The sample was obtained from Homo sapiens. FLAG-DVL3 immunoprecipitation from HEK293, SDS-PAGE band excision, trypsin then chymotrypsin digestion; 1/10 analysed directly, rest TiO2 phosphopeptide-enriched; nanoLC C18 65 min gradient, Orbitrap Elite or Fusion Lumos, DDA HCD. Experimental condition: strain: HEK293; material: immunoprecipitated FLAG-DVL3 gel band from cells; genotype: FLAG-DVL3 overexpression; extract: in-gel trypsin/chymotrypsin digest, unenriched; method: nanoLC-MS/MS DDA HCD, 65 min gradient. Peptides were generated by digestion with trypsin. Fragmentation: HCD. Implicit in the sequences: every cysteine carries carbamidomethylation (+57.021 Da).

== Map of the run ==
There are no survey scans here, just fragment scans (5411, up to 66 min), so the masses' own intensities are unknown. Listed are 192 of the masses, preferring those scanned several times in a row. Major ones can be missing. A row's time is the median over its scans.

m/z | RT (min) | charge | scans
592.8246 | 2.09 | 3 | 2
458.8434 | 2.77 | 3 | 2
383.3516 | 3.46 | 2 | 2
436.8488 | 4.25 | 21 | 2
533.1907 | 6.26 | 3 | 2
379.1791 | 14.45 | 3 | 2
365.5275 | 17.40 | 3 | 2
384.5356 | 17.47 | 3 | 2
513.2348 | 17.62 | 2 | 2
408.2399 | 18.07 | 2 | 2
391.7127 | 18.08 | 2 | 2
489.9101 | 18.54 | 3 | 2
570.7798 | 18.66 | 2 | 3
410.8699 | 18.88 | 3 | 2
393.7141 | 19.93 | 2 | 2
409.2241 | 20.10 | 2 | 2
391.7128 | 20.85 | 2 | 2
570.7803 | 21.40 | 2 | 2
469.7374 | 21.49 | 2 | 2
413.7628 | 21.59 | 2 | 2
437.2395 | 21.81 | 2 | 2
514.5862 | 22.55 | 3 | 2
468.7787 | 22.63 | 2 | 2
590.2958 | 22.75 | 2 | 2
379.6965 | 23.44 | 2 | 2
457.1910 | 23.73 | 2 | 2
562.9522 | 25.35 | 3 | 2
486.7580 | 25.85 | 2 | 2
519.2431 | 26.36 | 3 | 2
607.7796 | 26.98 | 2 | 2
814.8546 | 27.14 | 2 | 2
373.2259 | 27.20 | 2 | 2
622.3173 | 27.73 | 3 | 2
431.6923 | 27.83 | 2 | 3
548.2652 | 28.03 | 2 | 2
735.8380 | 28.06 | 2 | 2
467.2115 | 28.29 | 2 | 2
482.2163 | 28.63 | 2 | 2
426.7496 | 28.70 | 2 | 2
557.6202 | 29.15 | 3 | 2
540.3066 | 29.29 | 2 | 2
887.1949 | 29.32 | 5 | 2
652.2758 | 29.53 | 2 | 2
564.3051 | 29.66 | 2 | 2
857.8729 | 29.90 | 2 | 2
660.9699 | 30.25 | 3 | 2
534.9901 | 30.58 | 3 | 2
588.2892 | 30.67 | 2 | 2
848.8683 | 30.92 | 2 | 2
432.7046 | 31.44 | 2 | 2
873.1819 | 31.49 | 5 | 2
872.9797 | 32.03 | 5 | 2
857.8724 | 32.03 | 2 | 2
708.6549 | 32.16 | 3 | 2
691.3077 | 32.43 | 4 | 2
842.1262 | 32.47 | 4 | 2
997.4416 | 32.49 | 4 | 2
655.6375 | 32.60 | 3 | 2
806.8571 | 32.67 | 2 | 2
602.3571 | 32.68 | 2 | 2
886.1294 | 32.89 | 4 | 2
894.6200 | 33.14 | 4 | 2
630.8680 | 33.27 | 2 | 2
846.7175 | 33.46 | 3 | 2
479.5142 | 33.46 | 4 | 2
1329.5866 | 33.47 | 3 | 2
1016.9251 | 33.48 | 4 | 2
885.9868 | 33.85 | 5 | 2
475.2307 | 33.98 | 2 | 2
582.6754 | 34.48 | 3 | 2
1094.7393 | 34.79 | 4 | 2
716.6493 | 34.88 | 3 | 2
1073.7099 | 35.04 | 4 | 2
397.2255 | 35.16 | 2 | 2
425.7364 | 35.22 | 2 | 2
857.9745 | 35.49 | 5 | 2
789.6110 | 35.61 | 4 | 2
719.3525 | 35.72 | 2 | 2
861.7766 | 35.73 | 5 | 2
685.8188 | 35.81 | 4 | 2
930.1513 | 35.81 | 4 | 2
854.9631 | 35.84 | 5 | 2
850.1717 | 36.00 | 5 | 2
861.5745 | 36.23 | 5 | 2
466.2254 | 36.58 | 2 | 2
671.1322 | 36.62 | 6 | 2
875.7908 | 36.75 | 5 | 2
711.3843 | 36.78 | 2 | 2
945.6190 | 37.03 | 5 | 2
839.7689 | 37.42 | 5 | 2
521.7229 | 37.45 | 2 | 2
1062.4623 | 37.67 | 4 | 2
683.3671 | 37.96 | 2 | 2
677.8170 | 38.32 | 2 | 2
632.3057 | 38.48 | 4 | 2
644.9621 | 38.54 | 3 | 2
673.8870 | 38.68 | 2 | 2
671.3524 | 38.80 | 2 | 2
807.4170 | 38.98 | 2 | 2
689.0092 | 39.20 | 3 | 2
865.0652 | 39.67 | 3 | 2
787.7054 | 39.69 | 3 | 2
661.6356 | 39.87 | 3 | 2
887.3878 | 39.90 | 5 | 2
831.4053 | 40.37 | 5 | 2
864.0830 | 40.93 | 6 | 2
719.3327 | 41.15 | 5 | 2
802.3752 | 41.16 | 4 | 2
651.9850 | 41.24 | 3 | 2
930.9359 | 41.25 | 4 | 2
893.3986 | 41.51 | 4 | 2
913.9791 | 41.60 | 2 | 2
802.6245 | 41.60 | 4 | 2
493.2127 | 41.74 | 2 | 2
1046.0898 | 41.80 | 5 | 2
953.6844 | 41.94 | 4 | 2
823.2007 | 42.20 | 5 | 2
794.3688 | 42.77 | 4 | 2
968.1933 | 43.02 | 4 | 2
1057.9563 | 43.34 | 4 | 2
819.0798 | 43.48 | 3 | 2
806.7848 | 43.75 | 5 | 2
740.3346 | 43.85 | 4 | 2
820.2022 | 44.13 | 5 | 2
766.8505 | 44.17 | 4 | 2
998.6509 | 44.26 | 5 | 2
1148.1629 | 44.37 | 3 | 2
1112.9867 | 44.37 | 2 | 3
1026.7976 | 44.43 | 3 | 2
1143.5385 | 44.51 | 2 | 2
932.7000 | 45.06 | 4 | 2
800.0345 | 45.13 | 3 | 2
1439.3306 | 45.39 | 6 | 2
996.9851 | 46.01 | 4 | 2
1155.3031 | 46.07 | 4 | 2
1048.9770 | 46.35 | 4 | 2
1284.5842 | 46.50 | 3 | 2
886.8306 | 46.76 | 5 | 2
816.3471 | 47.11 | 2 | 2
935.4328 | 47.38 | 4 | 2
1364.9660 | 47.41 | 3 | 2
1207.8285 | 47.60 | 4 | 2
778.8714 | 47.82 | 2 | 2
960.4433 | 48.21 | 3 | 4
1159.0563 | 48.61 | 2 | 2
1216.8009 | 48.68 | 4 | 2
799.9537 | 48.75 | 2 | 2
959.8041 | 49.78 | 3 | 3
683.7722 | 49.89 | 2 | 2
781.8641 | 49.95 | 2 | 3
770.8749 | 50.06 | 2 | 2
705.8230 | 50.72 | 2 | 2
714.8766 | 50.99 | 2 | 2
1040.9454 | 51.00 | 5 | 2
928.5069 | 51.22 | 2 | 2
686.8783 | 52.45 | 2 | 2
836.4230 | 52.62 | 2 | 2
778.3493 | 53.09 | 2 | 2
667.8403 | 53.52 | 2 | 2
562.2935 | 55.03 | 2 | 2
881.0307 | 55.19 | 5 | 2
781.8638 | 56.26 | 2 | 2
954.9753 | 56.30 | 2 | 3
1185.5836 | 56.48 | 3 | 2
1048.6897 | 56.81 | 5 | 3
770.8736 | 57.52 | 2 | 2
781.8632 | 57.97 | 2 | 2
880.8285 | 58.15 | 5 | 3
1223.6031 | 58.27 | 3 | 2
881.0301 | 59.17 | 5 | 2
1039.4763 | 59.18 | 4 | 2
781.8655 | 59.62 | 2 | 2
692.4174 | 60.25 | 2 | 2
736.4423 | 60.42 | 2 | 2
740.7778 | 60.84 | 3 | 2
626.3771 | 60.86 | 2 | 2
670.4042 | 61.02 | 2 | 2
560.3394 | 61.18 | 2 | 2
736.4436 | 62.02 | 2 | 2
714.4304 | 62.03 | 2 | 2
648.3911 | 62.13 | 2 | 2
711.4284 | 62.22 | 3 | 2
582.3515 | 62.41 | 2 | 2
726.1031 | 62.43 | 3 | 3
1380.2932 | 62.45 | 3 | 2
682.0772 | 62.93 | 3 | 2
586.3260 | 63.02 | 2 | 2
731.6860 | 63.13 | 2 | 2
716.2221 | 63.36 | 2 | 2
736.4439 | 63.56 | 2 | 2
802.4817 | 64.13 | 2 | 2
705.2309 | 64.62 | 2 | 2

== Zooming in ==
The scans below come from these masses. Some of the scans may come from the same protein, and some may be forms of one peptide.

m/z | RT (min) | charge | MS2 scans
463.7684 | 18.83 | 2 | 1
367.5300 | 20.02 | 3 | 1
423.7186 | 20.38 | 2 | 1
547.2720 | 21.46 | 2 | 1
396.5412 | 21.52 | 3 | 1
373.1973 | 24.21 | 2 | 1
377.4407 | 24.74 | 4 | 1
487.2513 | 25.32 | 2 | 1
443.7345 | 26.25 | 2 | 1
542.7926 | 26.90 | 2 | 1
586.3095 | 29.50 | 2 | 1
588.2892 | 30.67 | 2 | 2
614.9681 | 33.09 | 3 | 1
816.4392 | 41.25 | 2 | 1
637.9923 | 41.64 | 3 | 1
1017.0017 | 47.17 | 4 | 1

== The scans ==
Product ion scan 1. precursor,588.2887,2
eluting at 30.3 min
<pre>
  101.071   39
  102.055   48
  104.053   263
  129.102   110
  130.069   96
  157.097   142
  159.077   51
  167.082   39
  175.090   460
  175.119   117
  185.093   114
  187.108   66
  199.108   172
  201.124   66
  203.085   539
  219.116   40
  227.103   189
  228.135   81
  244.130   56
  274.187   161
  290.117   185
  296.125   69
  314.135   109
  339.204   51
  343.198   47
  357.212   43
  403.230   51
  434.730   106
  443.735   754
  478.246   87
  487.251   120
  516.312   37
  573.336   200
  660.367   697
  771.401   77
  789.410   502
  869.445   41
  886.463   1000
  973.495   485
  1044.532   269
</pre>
Ranked matches:
- MASPESGLEVR 0.99
From: Segment polarity protein dishevelled homolog DVL-3 (DVL3, Q92997)
Peak annotations: y1 +R 175.119, y2 +V 274.187, y3 +E 403.230, y4 +L 516.312, y5 +G 573.336, y6 +S 660.367, y7 +E 789.410, y8 +P 886.463, y8 2+ 443.735, y9 +S 973.495, y9 2+ 487.251, y10 +A 1044.532, b2 +MA 203.085, b3 +S 290.117, y7-H2O 771.401, y8-H2O 2+ 434.730, y9-H2O 2+ 478.246, a2 175.090, int. SP-CO 157.097, int. AS 159.077, int. SP-H2O 167.082, int. SP 185.093, int. PE-CO 199.108, int. PE 227.103, int. SPE-H2O 296.125, int. SPE 314.135, immonium E 102.055, immonium M 104.053

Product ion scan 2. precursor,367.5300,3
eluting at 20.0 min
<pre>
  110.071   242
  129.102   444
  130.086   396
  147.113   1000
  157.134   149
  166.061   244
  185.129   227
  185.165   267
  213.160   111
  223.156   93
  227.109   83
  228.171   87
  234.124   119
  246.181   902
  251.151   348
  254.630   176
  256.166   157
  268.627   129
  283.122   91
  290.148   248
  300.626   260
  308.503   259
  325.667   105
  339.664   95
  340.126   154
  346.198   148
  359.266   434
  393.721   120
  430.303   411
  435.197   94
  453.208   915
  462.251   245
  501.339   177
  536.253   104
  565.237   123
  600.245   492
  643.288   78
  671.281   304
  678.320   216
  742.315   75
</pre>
Ranked matches:
- IHSDM[Oxidation]AAIVK 0.99
From: Segment polarity protein dishevelled homolog DVL-3 (DVL3, Q92997)
Peak annotations: y1 +K 147.113, y2 +V 246.181, y3 +I 359.266, y4 +A 430.303, y5 +A 501.339, b2 +IH 251.151, b4 +SD 453.208, b4 2+ 227.109, b5 +M[Oxidation] 600.245, b5 2+ 300.626, b6 +A 671.281, b7 +A 742.315, y1-H2O 129.102, y1-NH3 130.086, y2-H2O 228.171, b4-H2O 435.197, b7-CH4SO 678.320, a2 223.156, a6 643.288, precursor-CH4SO 3+ 346.198, int. AI-CO 157.134, int. AI 185.129, int. IV-CO 185.165, int. IV 213.160, int. AAI 256.166, int. HSD 340.126, immonium H 110.071

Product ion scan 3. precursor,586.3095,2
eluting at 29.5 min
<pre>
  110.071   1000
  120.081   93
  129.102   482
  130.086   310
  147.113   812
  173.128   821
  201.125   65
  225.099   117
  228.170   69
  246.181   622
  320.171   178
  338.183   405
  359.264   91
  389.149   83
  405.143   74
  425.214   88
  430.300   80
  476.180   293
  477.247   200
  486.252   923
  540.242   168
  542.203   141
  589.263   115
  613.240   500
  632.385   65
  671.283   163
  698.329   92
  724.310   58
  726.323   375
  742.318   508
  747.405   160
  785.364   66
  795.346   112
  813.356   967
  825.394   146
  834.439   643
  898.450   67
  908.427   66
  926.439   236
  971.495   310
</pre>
Relative to scan 2, this peptide measures about 71.04 Da heavier. The peaks in common include scan 2's y1, y2, y3 and y4. Moved by the same mass: scan 2's b5 to 671.283 (b6 here), b6 to 742.318 (b7 here), b7 to 813.356 (b8 here).
Ranked matches:
- SIHSDMAAIVK 0.99
From: Segment polarity protein dishevelled homolog DVL-3 (DVL3, Q92997)
Peak annotations: y1 +K 147.113, y2 +V 246.181, y3 +I 359.264, y4 +A 430.300, y6 +MA 632.385, y7 +D 747.405, y8 +S 834.439, y9 +H 971.495, y9 2+ 486.252, b2 +SI 201.125, b3 +H 338.183, b4 +S 425.214, b5 +D 540.242, b6 +M 671.283, b7 +A 742.318, b8 +A 813.356, b9 +I 926.439, y1-H2O 129.102, y1-NH3 130.086, y2-H2O 228.170, y9-H2O 2+ 477.247, b3-H2O 320.171, b7-H2O 724.310, b8-H2O 795.346, b9-H2O 908.427, a2 173.128, a8 785.364, a9 898.450, int. HS 225.099, int. DMAA 389.149, int. SDMA 405.143, immonium H 110.071

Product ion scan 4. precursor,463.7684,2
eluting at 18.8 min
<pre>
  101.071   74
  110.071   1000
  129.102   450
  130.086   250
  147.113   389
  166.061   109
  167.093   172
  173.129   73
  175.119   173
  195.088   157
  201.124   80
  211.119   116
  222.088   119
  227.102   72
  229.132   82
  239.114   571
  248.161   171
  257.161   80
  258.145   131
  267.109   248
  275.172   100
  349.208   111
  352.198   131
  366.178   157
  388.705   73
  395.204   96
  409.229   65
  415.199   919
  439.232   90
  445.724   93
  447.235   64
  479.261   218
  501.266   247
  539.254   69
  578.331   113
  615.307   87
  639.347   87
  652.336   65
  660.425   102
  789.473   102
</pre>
Ranked matches:
- HEVLVTTK 0.99
From: Probable ATP-dependent RNA helicase DHX40 (DHX40, Q8IX18)
Peak annotations: y1 +K 147.113, y2 +T 248.161, y3 +T 349.208, y6 +VLV 660.425, y7 +E 789.473, b2 +HE 267.109, b3 +V 366.178, b4 +L 479.261, b5 +V 578.331, y1-H2O 129.102, y1-NH3 130.086, a2 239.114, int. VT-CO 173.129, int. VT 201.124, immonium H 110.071

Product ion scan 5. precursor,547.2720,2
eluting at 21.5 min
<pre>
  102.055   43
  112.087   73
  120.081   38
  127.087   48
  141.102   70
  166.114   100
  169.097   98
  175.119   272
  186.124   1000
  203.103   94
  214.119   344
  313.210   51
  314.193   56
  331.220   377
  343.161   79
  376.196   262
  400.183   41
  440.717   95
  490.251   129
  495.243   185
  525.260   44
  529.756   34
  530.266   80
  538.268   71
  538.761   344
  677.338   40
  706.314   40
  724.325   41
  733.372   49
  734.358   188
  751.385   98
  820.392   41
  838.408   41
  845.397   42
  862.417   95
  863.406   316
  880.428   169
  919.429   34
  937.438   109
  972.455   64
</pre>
Ranked matches:
- NVEGFTDRR 0.99
From: Segment polarity protein dishevelled homolog DVL-3 (DVL3, Q92997)
Peak annotations: y1 +R 175.119, y2 +R 331.220, y6 751.385, y6 2+ 376.196, y7 +E 880.428, y7 2+ 440.717, y8 2+ +V 490.251, b2 +NV 214.119, b3 +E 343.161, b4 +G 400.183, b8 919.429, y2-H2O 313.210, y2-NH3 314.193, y4-NH3 530.266, y5-NH3 677.338, y6-H2O 733.372, y6-NH3 734.358, y7-H2O 862.417, y7-NH3 863.406, a2 186.124, precursor-H2O 2+ 538.268, precursor-NH3 2+ 538.761, immonium E 102.055, immonium R-NH3 112.087, immonium F 120.081

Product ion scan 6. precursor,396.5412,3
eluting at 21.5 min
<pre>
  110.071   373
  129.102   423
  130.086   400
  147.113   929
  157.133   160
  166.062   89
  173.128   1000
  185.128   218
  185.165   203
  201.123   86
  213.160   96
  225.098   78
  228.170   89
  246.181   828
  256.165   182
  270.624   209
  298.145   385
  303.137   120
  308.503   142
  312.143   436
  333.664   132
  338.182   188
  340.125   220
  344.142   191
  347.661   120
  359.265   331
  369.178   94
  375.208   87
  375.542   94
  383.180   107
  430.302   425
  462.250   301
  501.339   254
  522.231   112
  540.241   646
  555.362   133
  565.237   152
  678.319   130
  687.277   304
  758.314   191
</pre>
Compared with scan 3, the neutral mass is about 16.00 Da heavier. The peaks in common include that scan's b2, b3, b5, y1, y2, y3 and y4. Moved by the same mass: that scan's b6 to 687.277, b7 to 758.314.
Ranked matches:
- SIHSDM[Oxidation]AAIVK 0.99
From: Segment polarity protein dishevelled homolog DVL-3 (DVL3, Q92997)
Peak annotations: y1 +K 147.113, y2 +V 246.181, y3 +I 359.265, y4 +A 430.302, y5 +A 501.339, b2 +SI 201.123, b3 +H 338.182, b5 +SD 540.241, b5 2+ 270.624, b6 +M[Oxidation] 687.277, b6 2+ 344.142, b7 +A 758.314, y1-H2O 129.102, y1-NH3 130.086, y2-H2O 228.170, b5-H2O 522.231, a2 173.128, precursor-CH4SO 3+ 375.208, int. AI-CO 157.133, int. AI 185.128, int. IV-CO 185.165, int. IV 213.160, int. HS 225.098, int. AAI 256.165, int. HSD 340.125, immonium H 110.071, precursor-CH4SO 3+ iso1 375.542

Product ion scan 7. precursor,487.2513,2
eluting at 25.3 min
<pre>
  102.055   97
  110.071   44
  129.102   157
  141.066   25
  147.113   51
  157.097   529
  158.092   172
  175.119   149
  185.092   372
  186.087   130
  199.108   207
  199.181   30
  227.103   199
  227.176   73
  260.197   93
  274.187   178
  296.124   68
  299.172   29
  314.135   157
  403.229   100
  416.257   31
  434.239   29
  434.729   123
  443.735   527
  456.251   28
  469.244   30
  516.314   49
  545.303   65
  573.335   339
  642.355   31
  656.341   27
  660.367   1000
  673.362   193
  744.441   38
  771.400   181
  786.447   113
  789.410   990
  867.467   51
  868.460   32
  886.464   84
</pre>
Against scan 1, the neutral mass is about 202.07 Da lighter. Recurring here: scan 1's y2, y3, y4, y5, y6, y7, y8 and y8 2+.
Ranked matches:
- SPESGLEVR 0.99
From: Segment polarity protein dishevelled homolog DVL-3 (DVL3, Q92997)
Peak annotations: y1 +R 175.119, y2 +V 274.187, y3 +E 403.229, y4 +L 516.314, y5 +G 573.335, y6 +S 660.367, y7 +E 789.410, y8 +P 886.464, y8 2+ 443.735, b2 +SP 185.092, b3 +E 314.135, y1-NH3 158.092, y6-H2O 642.355, y7-H2O 771.400, y8-H2O 868.460, y8-H2O 2+ 434.729, b3-H2O 296.124, a2 157.097, int. PE-CO 199.108, int. PE 227.103, immonium E 102.055

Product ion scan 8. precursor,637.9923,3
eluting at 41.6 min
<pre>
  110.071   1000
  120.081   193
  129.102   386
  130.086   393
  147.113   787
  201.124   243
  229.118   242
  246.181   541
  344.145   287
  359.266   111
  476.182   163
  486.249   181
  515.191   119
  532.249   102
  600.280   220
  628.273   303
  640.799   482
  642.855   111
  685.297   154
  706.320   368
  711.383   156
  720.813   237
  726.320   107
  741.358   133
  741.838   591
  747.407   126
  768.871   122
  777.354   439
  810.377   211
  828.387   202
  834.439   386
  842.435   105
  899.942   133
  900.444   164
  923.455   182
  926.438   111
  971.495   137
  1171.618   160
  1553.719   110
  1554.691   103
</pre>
Compared with scan 3, this peptide measures about 740.35 Da heavier. Shared peaks include scan 3's y1, y2, y3, y7, y8, y9 and y9 2+. Moved by the same mass: scan 3's b8 to 1553.719 (b14 here).
Ranked matches:
- LDDFHLSIHSDMAAIVK 0.99
From: Segment polarity protein dishevelled homolog DVL-3 (DVL3, Q92997)
Peak annotations: y1 +K 147.113, y2 +V 246.181, y3 +I 359.266, y7 747.407, y8 +S 834.439, y9 +H 971.495, y9 2+ 486.249, y11 +SI 1171.618, y12 2+ +L 642.855, y13 2+ +H 711.383, y15 2+ +DF 842.435, y16 2+ +D 899.942, b2 +LD 229.118, b3 +D 344.145, b5 +FH 628.273, b6 +L 741.358, b7 +S 828.387, b11 2+ 640.799, b12 2+ +M 706.320, b13 2+ +A 741.838, b14 +A 1553.719, b14 2+ 777.354, y1-H2O 129.102, y1-NH3 130.086, b7-H2O 810.377, b8-H2O 923.455, a2 201.124, a5 600.280, int. DDFH 515.191, immonium H 110.071, immonium F 120.081, y16 2+ iso1 900.444

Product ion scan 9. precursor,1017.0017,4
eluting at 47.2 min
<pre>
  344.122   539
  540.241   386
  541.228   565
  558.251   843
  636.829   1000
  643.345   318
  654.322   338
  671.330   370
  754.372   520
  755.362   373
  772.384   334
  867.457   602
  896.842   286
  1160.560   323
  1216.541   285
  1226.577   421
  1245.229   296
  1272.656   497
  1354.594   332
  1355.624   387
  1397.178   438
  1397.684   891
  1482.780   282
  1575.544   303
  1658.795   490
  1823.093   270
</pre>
Ranked matches: none found

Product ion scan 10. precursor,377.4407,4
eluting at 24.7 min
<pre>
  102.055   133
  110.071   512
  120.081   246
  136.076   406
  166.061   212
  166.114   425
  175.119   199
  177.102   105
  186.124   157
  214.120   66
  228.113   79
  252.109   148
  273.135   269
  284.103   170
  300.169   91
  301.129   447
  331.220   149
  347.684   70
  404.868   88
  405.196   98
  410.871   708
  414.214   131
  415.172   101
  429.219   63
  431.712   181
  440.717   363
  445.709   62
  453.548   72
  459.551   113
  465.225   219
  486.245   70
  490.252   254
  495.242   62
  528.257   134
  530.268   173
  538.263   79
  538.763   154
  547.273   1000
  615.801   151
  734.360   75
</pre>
Compared with scan 5, this peptide measures about 413.20 Da heavier. The peaks in common include that scan's y1, y2, y7 2+ and y8 2+.
Ranked matches:
- LYHNVEGFTDRR 0.99
From: Segment polarity protein dishevelled homolog DVL-3 (DVL3, Q92997)
Peak annotations: y1 +R 175.119, y2 +R 331.220, y2 2+ 166.114, y5 2+ +FTD 347.684, y7 2+ +EG 440.717, y8 2+ +V 490.252, y9 2+ +N 547.273, y10 2+ +H 615.801, y10 3+ 410.871, y11 3+ +Y 465.225, b3 +LYH 414.214, b4 +N 528.257, y3-NH3 429.219, y4-NH3 530.268, y6-NH3 734.360, y7-H2O 2+ 431.712, y9-H2O 2+ 538.263, y9-NH3 2+ 538.763, int. NV-CO 186.124, int. NV 214.120, int. HN 252.109, int. YH-CO 273.135, int. YH 301.129, int. YHN 415.172, immonium E 102.055, immonium H 110.071, immonium F 120.081, immonium Y 136.076

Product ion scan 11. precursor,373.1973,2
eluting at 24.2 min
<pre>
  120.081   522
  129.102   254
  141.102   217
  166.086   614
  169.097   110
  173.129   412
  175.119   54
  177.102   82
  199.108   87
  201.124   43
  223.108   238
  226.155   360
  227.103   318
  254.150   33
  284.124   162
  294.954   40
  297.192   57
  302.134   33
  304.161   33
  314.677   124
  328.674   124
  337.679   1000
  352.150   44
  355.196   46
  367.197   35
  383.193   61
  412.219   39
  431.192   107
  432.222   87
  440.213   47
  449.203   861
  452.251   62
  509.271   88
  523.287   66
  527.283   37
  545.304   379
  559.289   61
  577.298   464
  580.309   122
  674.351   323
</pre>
Ranked matches:
- APKPEGF 0.99
From: RNA-binding protein EWS (EWSR1, Q01844)
Peak annotations: y1 +F 166.086, y2 +G 223.108, y3 +E 352.150, y4 +P 449.203, y5 +K 577.298, y6 +P 674.351, y6 2+ 337.679, b2 +AP 169.097, b3 +K 297.192, b5 +PE 523.287, b6 +G 580.309, y4-H2O 431.192, y5-H2O 559.289, y6-H2O 2+ 328.674, a2 141.102, int. PE-CO 199.108, int. PK 226.155, int. PE 227.103, int. PEG 284.124, int. KPE 355.196, int. KPEG 412.219, int. PKPE 452.251, int. PKPEG 509.271, immonium F 120.081

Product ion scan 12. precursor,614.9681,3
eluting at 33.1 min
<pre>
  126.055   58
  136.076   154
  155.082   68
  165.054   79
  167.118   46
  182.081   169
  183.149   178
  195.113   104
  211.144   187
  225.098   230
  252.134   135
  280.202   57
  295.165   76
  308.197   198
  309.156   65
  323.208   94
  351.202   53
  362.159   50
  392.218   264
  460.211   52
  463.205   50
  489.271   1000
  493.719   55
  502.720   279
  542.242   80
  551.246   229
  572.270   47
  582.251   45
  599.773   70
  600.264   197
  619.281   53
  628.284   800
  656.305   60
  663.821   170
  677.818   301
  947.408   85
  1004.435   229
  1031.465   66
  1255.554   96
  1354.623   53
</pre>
Ranked matches:
- SHHTHPSYGPPGVPPLY 0.99
From: Segment polarity protein dishevelled homolog DVL-3 (DVL3, Q92997)
Peak annotations: y1 +Y 182.081, y2 +L 295.165, y3 +P 392.218, y4 +P 489.271, b2 +SH 225.098, b3 +H 362.159, b4 +T 463.205, b5 +H 600.264, b8 +PSY 947.408, b9 +G 1004.435, b9 2+ 502.720, b10 2+ +P 551.246, b11 2+ +P 599.773, b12 +G 1255.554, b12 2+ 628.284, b13 +V 1354.623, b13 2+ 677.818, b5-H2O 582.251, b9-H2O 2+ 493.719, b10-H2O 2+ 542.242, b12-H2O 2+ 619.281, a5 572.270, int. GP 155.082, int. PP-CO 167.118, int. PL-CO 183.149, int. PP 195.113, int. PL 211.144, int. GPP 252.134, int. PPL 308.197, int. GPPG 309.156, int. PPGV 351.202, immonium Y 136.076

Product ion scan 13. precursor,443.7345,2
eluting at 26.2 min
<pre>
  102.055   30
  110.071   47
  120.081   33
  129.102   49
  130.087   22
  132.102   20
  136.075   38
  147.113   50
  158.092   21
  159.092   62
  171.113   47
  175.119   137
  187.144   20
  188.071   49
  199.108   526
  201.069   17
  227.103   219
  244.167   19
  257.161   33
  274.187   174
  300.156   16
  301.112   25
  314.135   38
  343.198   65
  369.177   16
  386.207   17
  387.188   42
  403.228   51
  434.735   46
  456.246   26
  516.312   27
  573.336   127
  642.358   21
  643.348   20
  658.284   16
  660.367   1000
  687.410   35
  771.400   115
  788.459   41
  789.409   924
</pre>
Relative to scan 7, the neutral mass is about 87.03 Da lighter. Shared peaks include scan 7's y1, y2, y3, y4, y5, y6 and y7. Shifted by that mass: scan 7's b3 to 227.103 (b2 here).
Ranked matches:
- PESGLEVR 0.99
From: Segment polarity protein dishevelled homolog DVL-3 (DVL3, Q92997) (or a close relative)
Peak annotations: y1 +R 175.119, y2 +V 274.187, y3 +E 403.228, y4 +L 516.312, y5 +G 573.336, y6 +S 660.367, y7 +E 789.409, b2 +PE 227.103, b3 +S 314.135, y1-NH3 158.092, y2-NH3 257.161, y3-NH3 386.207, y6-H2O 642.358, y7-H2O 771.400, a2 199.108, int. GL 171.113, int. GLE 300.156, int. ESGL 387.188, immonium E 102.055

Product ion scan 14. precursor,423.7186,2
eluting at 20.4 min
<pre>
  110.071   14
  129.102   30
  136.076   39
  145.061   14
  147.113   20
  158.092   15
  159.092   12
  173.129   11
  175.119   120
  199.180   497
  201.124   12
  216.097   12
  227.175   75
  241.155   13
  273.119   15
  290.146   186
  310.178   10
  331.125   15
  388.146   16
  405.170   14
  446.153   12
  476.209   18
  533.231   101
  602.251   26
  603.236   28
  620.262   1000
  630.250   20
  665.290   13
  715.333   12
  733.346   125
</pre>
Ranked matches:
- LISGADDR 0.99
From: Coatomer subunit beta' (COPB2, P35606)
Peak annotations: y1 +R 175.119, y2 +D 290.146, y3 +D 405.170, y4 +A 476.209, y5 +G 533.231, y6 +S 620.262, y7 +I 733.346, b2 +LI 227.175, y1-NH3 158.092, y2-NH3 273.119, y3-NH3 388.146, y6-H2O 602.251, y6-NH3 603.236, y7-H2O 715.333, a2 199.180, int. SG 145.061, int. IS-CO 173.129, int. IS 201.124, int. SGA 216.097, int. SGAD 331.125

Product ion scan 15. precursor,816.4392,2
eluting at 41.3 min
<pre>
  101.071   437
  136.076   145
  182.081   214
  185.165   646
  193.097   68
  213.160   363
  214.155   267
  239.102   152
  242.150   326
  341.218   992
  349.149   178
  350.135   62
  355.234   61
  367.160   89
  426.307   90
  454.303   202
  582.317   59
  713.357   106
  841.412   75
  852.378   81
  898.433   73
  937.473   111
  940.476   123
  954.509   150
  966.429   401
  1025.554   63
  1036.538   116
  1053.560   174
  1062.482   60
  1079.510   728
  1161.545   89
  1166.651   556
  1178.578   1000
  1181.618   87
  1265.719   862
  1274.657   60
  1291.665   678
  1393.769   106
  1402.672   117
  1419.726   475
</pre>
Ranked matches:
- VIQIVINRDDVQGY 0.99
From: AP-2 complex subunit alpha-2 (AP2A2, O94973)
Peak annotations: y1 +Y 182.081, y2 +G 239.102, y3 +Q 367.160, y7 852.378, y8 +N 966.429, y9 +I 1079.510, y10 +V 1178.578, y11 +I 1291.665, y12 +Q 1419.726, b2 +VI 213.160, b3 +Q 341.218, b4 +I 454.303, b10 1166.651, b11 +V 1265.719, b12 +Q 1393.769, y3-H2O 349.149, y3-NH3 350.135, y9-NH3 1062.482, y10-NH3 1161.545, a2 185.165, a4 426.307, int. IQ-CO 214.155, int. IQ 242.150, int. IQI 355.234, immonium Q 101.071, immonium Y 136.076

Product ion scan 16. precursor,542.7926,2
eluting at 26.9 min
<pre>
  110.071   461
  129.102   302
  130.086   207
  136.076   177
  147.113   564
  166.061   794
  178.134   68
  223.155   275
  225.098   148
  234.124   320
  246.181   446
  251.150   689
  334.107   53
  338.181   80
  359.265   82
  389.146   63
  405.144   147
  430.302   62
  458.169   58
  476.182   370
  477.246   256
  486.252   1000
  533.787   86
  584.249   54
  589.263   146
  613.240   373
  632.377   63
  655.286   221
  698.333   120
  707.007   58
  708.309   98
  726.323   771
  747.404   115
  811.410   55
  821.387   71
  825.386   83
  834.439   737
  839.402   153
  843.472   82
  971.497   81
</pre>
Relative to scan 2, this peptide measures about 16.00 Da lighter. Shared peaks include scan 2's b2, y1, y2, y3 and y4. Moved by the same mass: that scan's b5 to 584.249, b6 to 655.286, b7 to 726.323.
Ranked matches:
- IHSDMAAIVK 0.99
From: Segment polarity protein dishevelled homolog DVL-3 (DVL3, Q92997)
Peak annotations: y1 +K 147.113, y2 +V 246.181, y3 +I 359.265, y4 +A 430.302, y6 +MA 632.377, y7 +D 747.404, y8 +S 834.439, y9 +H 971.497, y9 2+ 486.252, b2 +IH 251.150, b3 +S 338.181, b5 +DM 584.249, b6 +A 655.286, b7 +A 726.323, b8 +I 839.402, y1-H2O 129.102, y1-NH3 130.086, y9-H2O 2+ 477.246, b7-H2O 708.309, a2 223.155, a7 698.333, a8 811.410, precursor-H2O 2+ 533.787, int. HS 225.098, int. SDM 334.107, int. DMAA 389.146, int. SDMA 405.144, immonium H 110.071

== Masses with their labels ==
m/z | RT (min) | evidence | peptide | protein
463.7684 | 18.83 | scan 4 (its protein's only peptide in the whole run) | HEVLVTTK | DHX40 (rests on one peptide)
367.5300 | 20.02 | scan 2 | IHSDM[Oxidation]AAIVK | DVL3
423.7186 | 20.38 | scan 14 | LISGADDR | COPB2
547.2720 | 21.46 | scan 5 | NVEGFTDRR | DVL3
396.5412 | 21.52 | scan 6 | SIHSDM[Oxidation]AAIVK | DVL3
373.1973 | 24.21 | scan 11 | APKPEGF | EWSR1
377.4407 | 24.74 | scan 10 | LYHNVEGFTDRR | DVL3
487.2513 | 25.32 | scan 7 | SPESGLEVR | DVL3
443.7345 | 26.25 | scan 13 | PESGLEVR | DVL3 (or a close relative)
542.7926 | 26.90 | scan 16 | IHSDMAAIVK | DVL3
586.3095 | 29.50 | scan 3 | SIHSDMAAIVK | DVL3
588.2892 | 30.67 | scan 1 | MASPESGLEVR | DVL3
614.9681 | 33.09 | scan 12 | SHHTHPSYGPPGVPPLY | DVL3
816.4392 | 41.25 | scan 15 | VIQIVINRDDVQGY | AP2A2
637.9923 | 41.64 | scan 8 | LDDFHLSIHSDMAAIVK | DVL3
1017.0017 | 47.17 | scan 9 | not assigned | -

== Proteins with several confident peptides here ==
- Scans 1, 2, 3, 5, 6, 7, 8, 10, 12, 13 and 16: 9 peptides of Segment polarity protein dishevelled homolog DVL-3 (DVL3, Q92997). These scans cover residues 401-417, 419-429, 451-462 and 646-662 of its 716 residues. 1 of the peptides could also come from a close relative.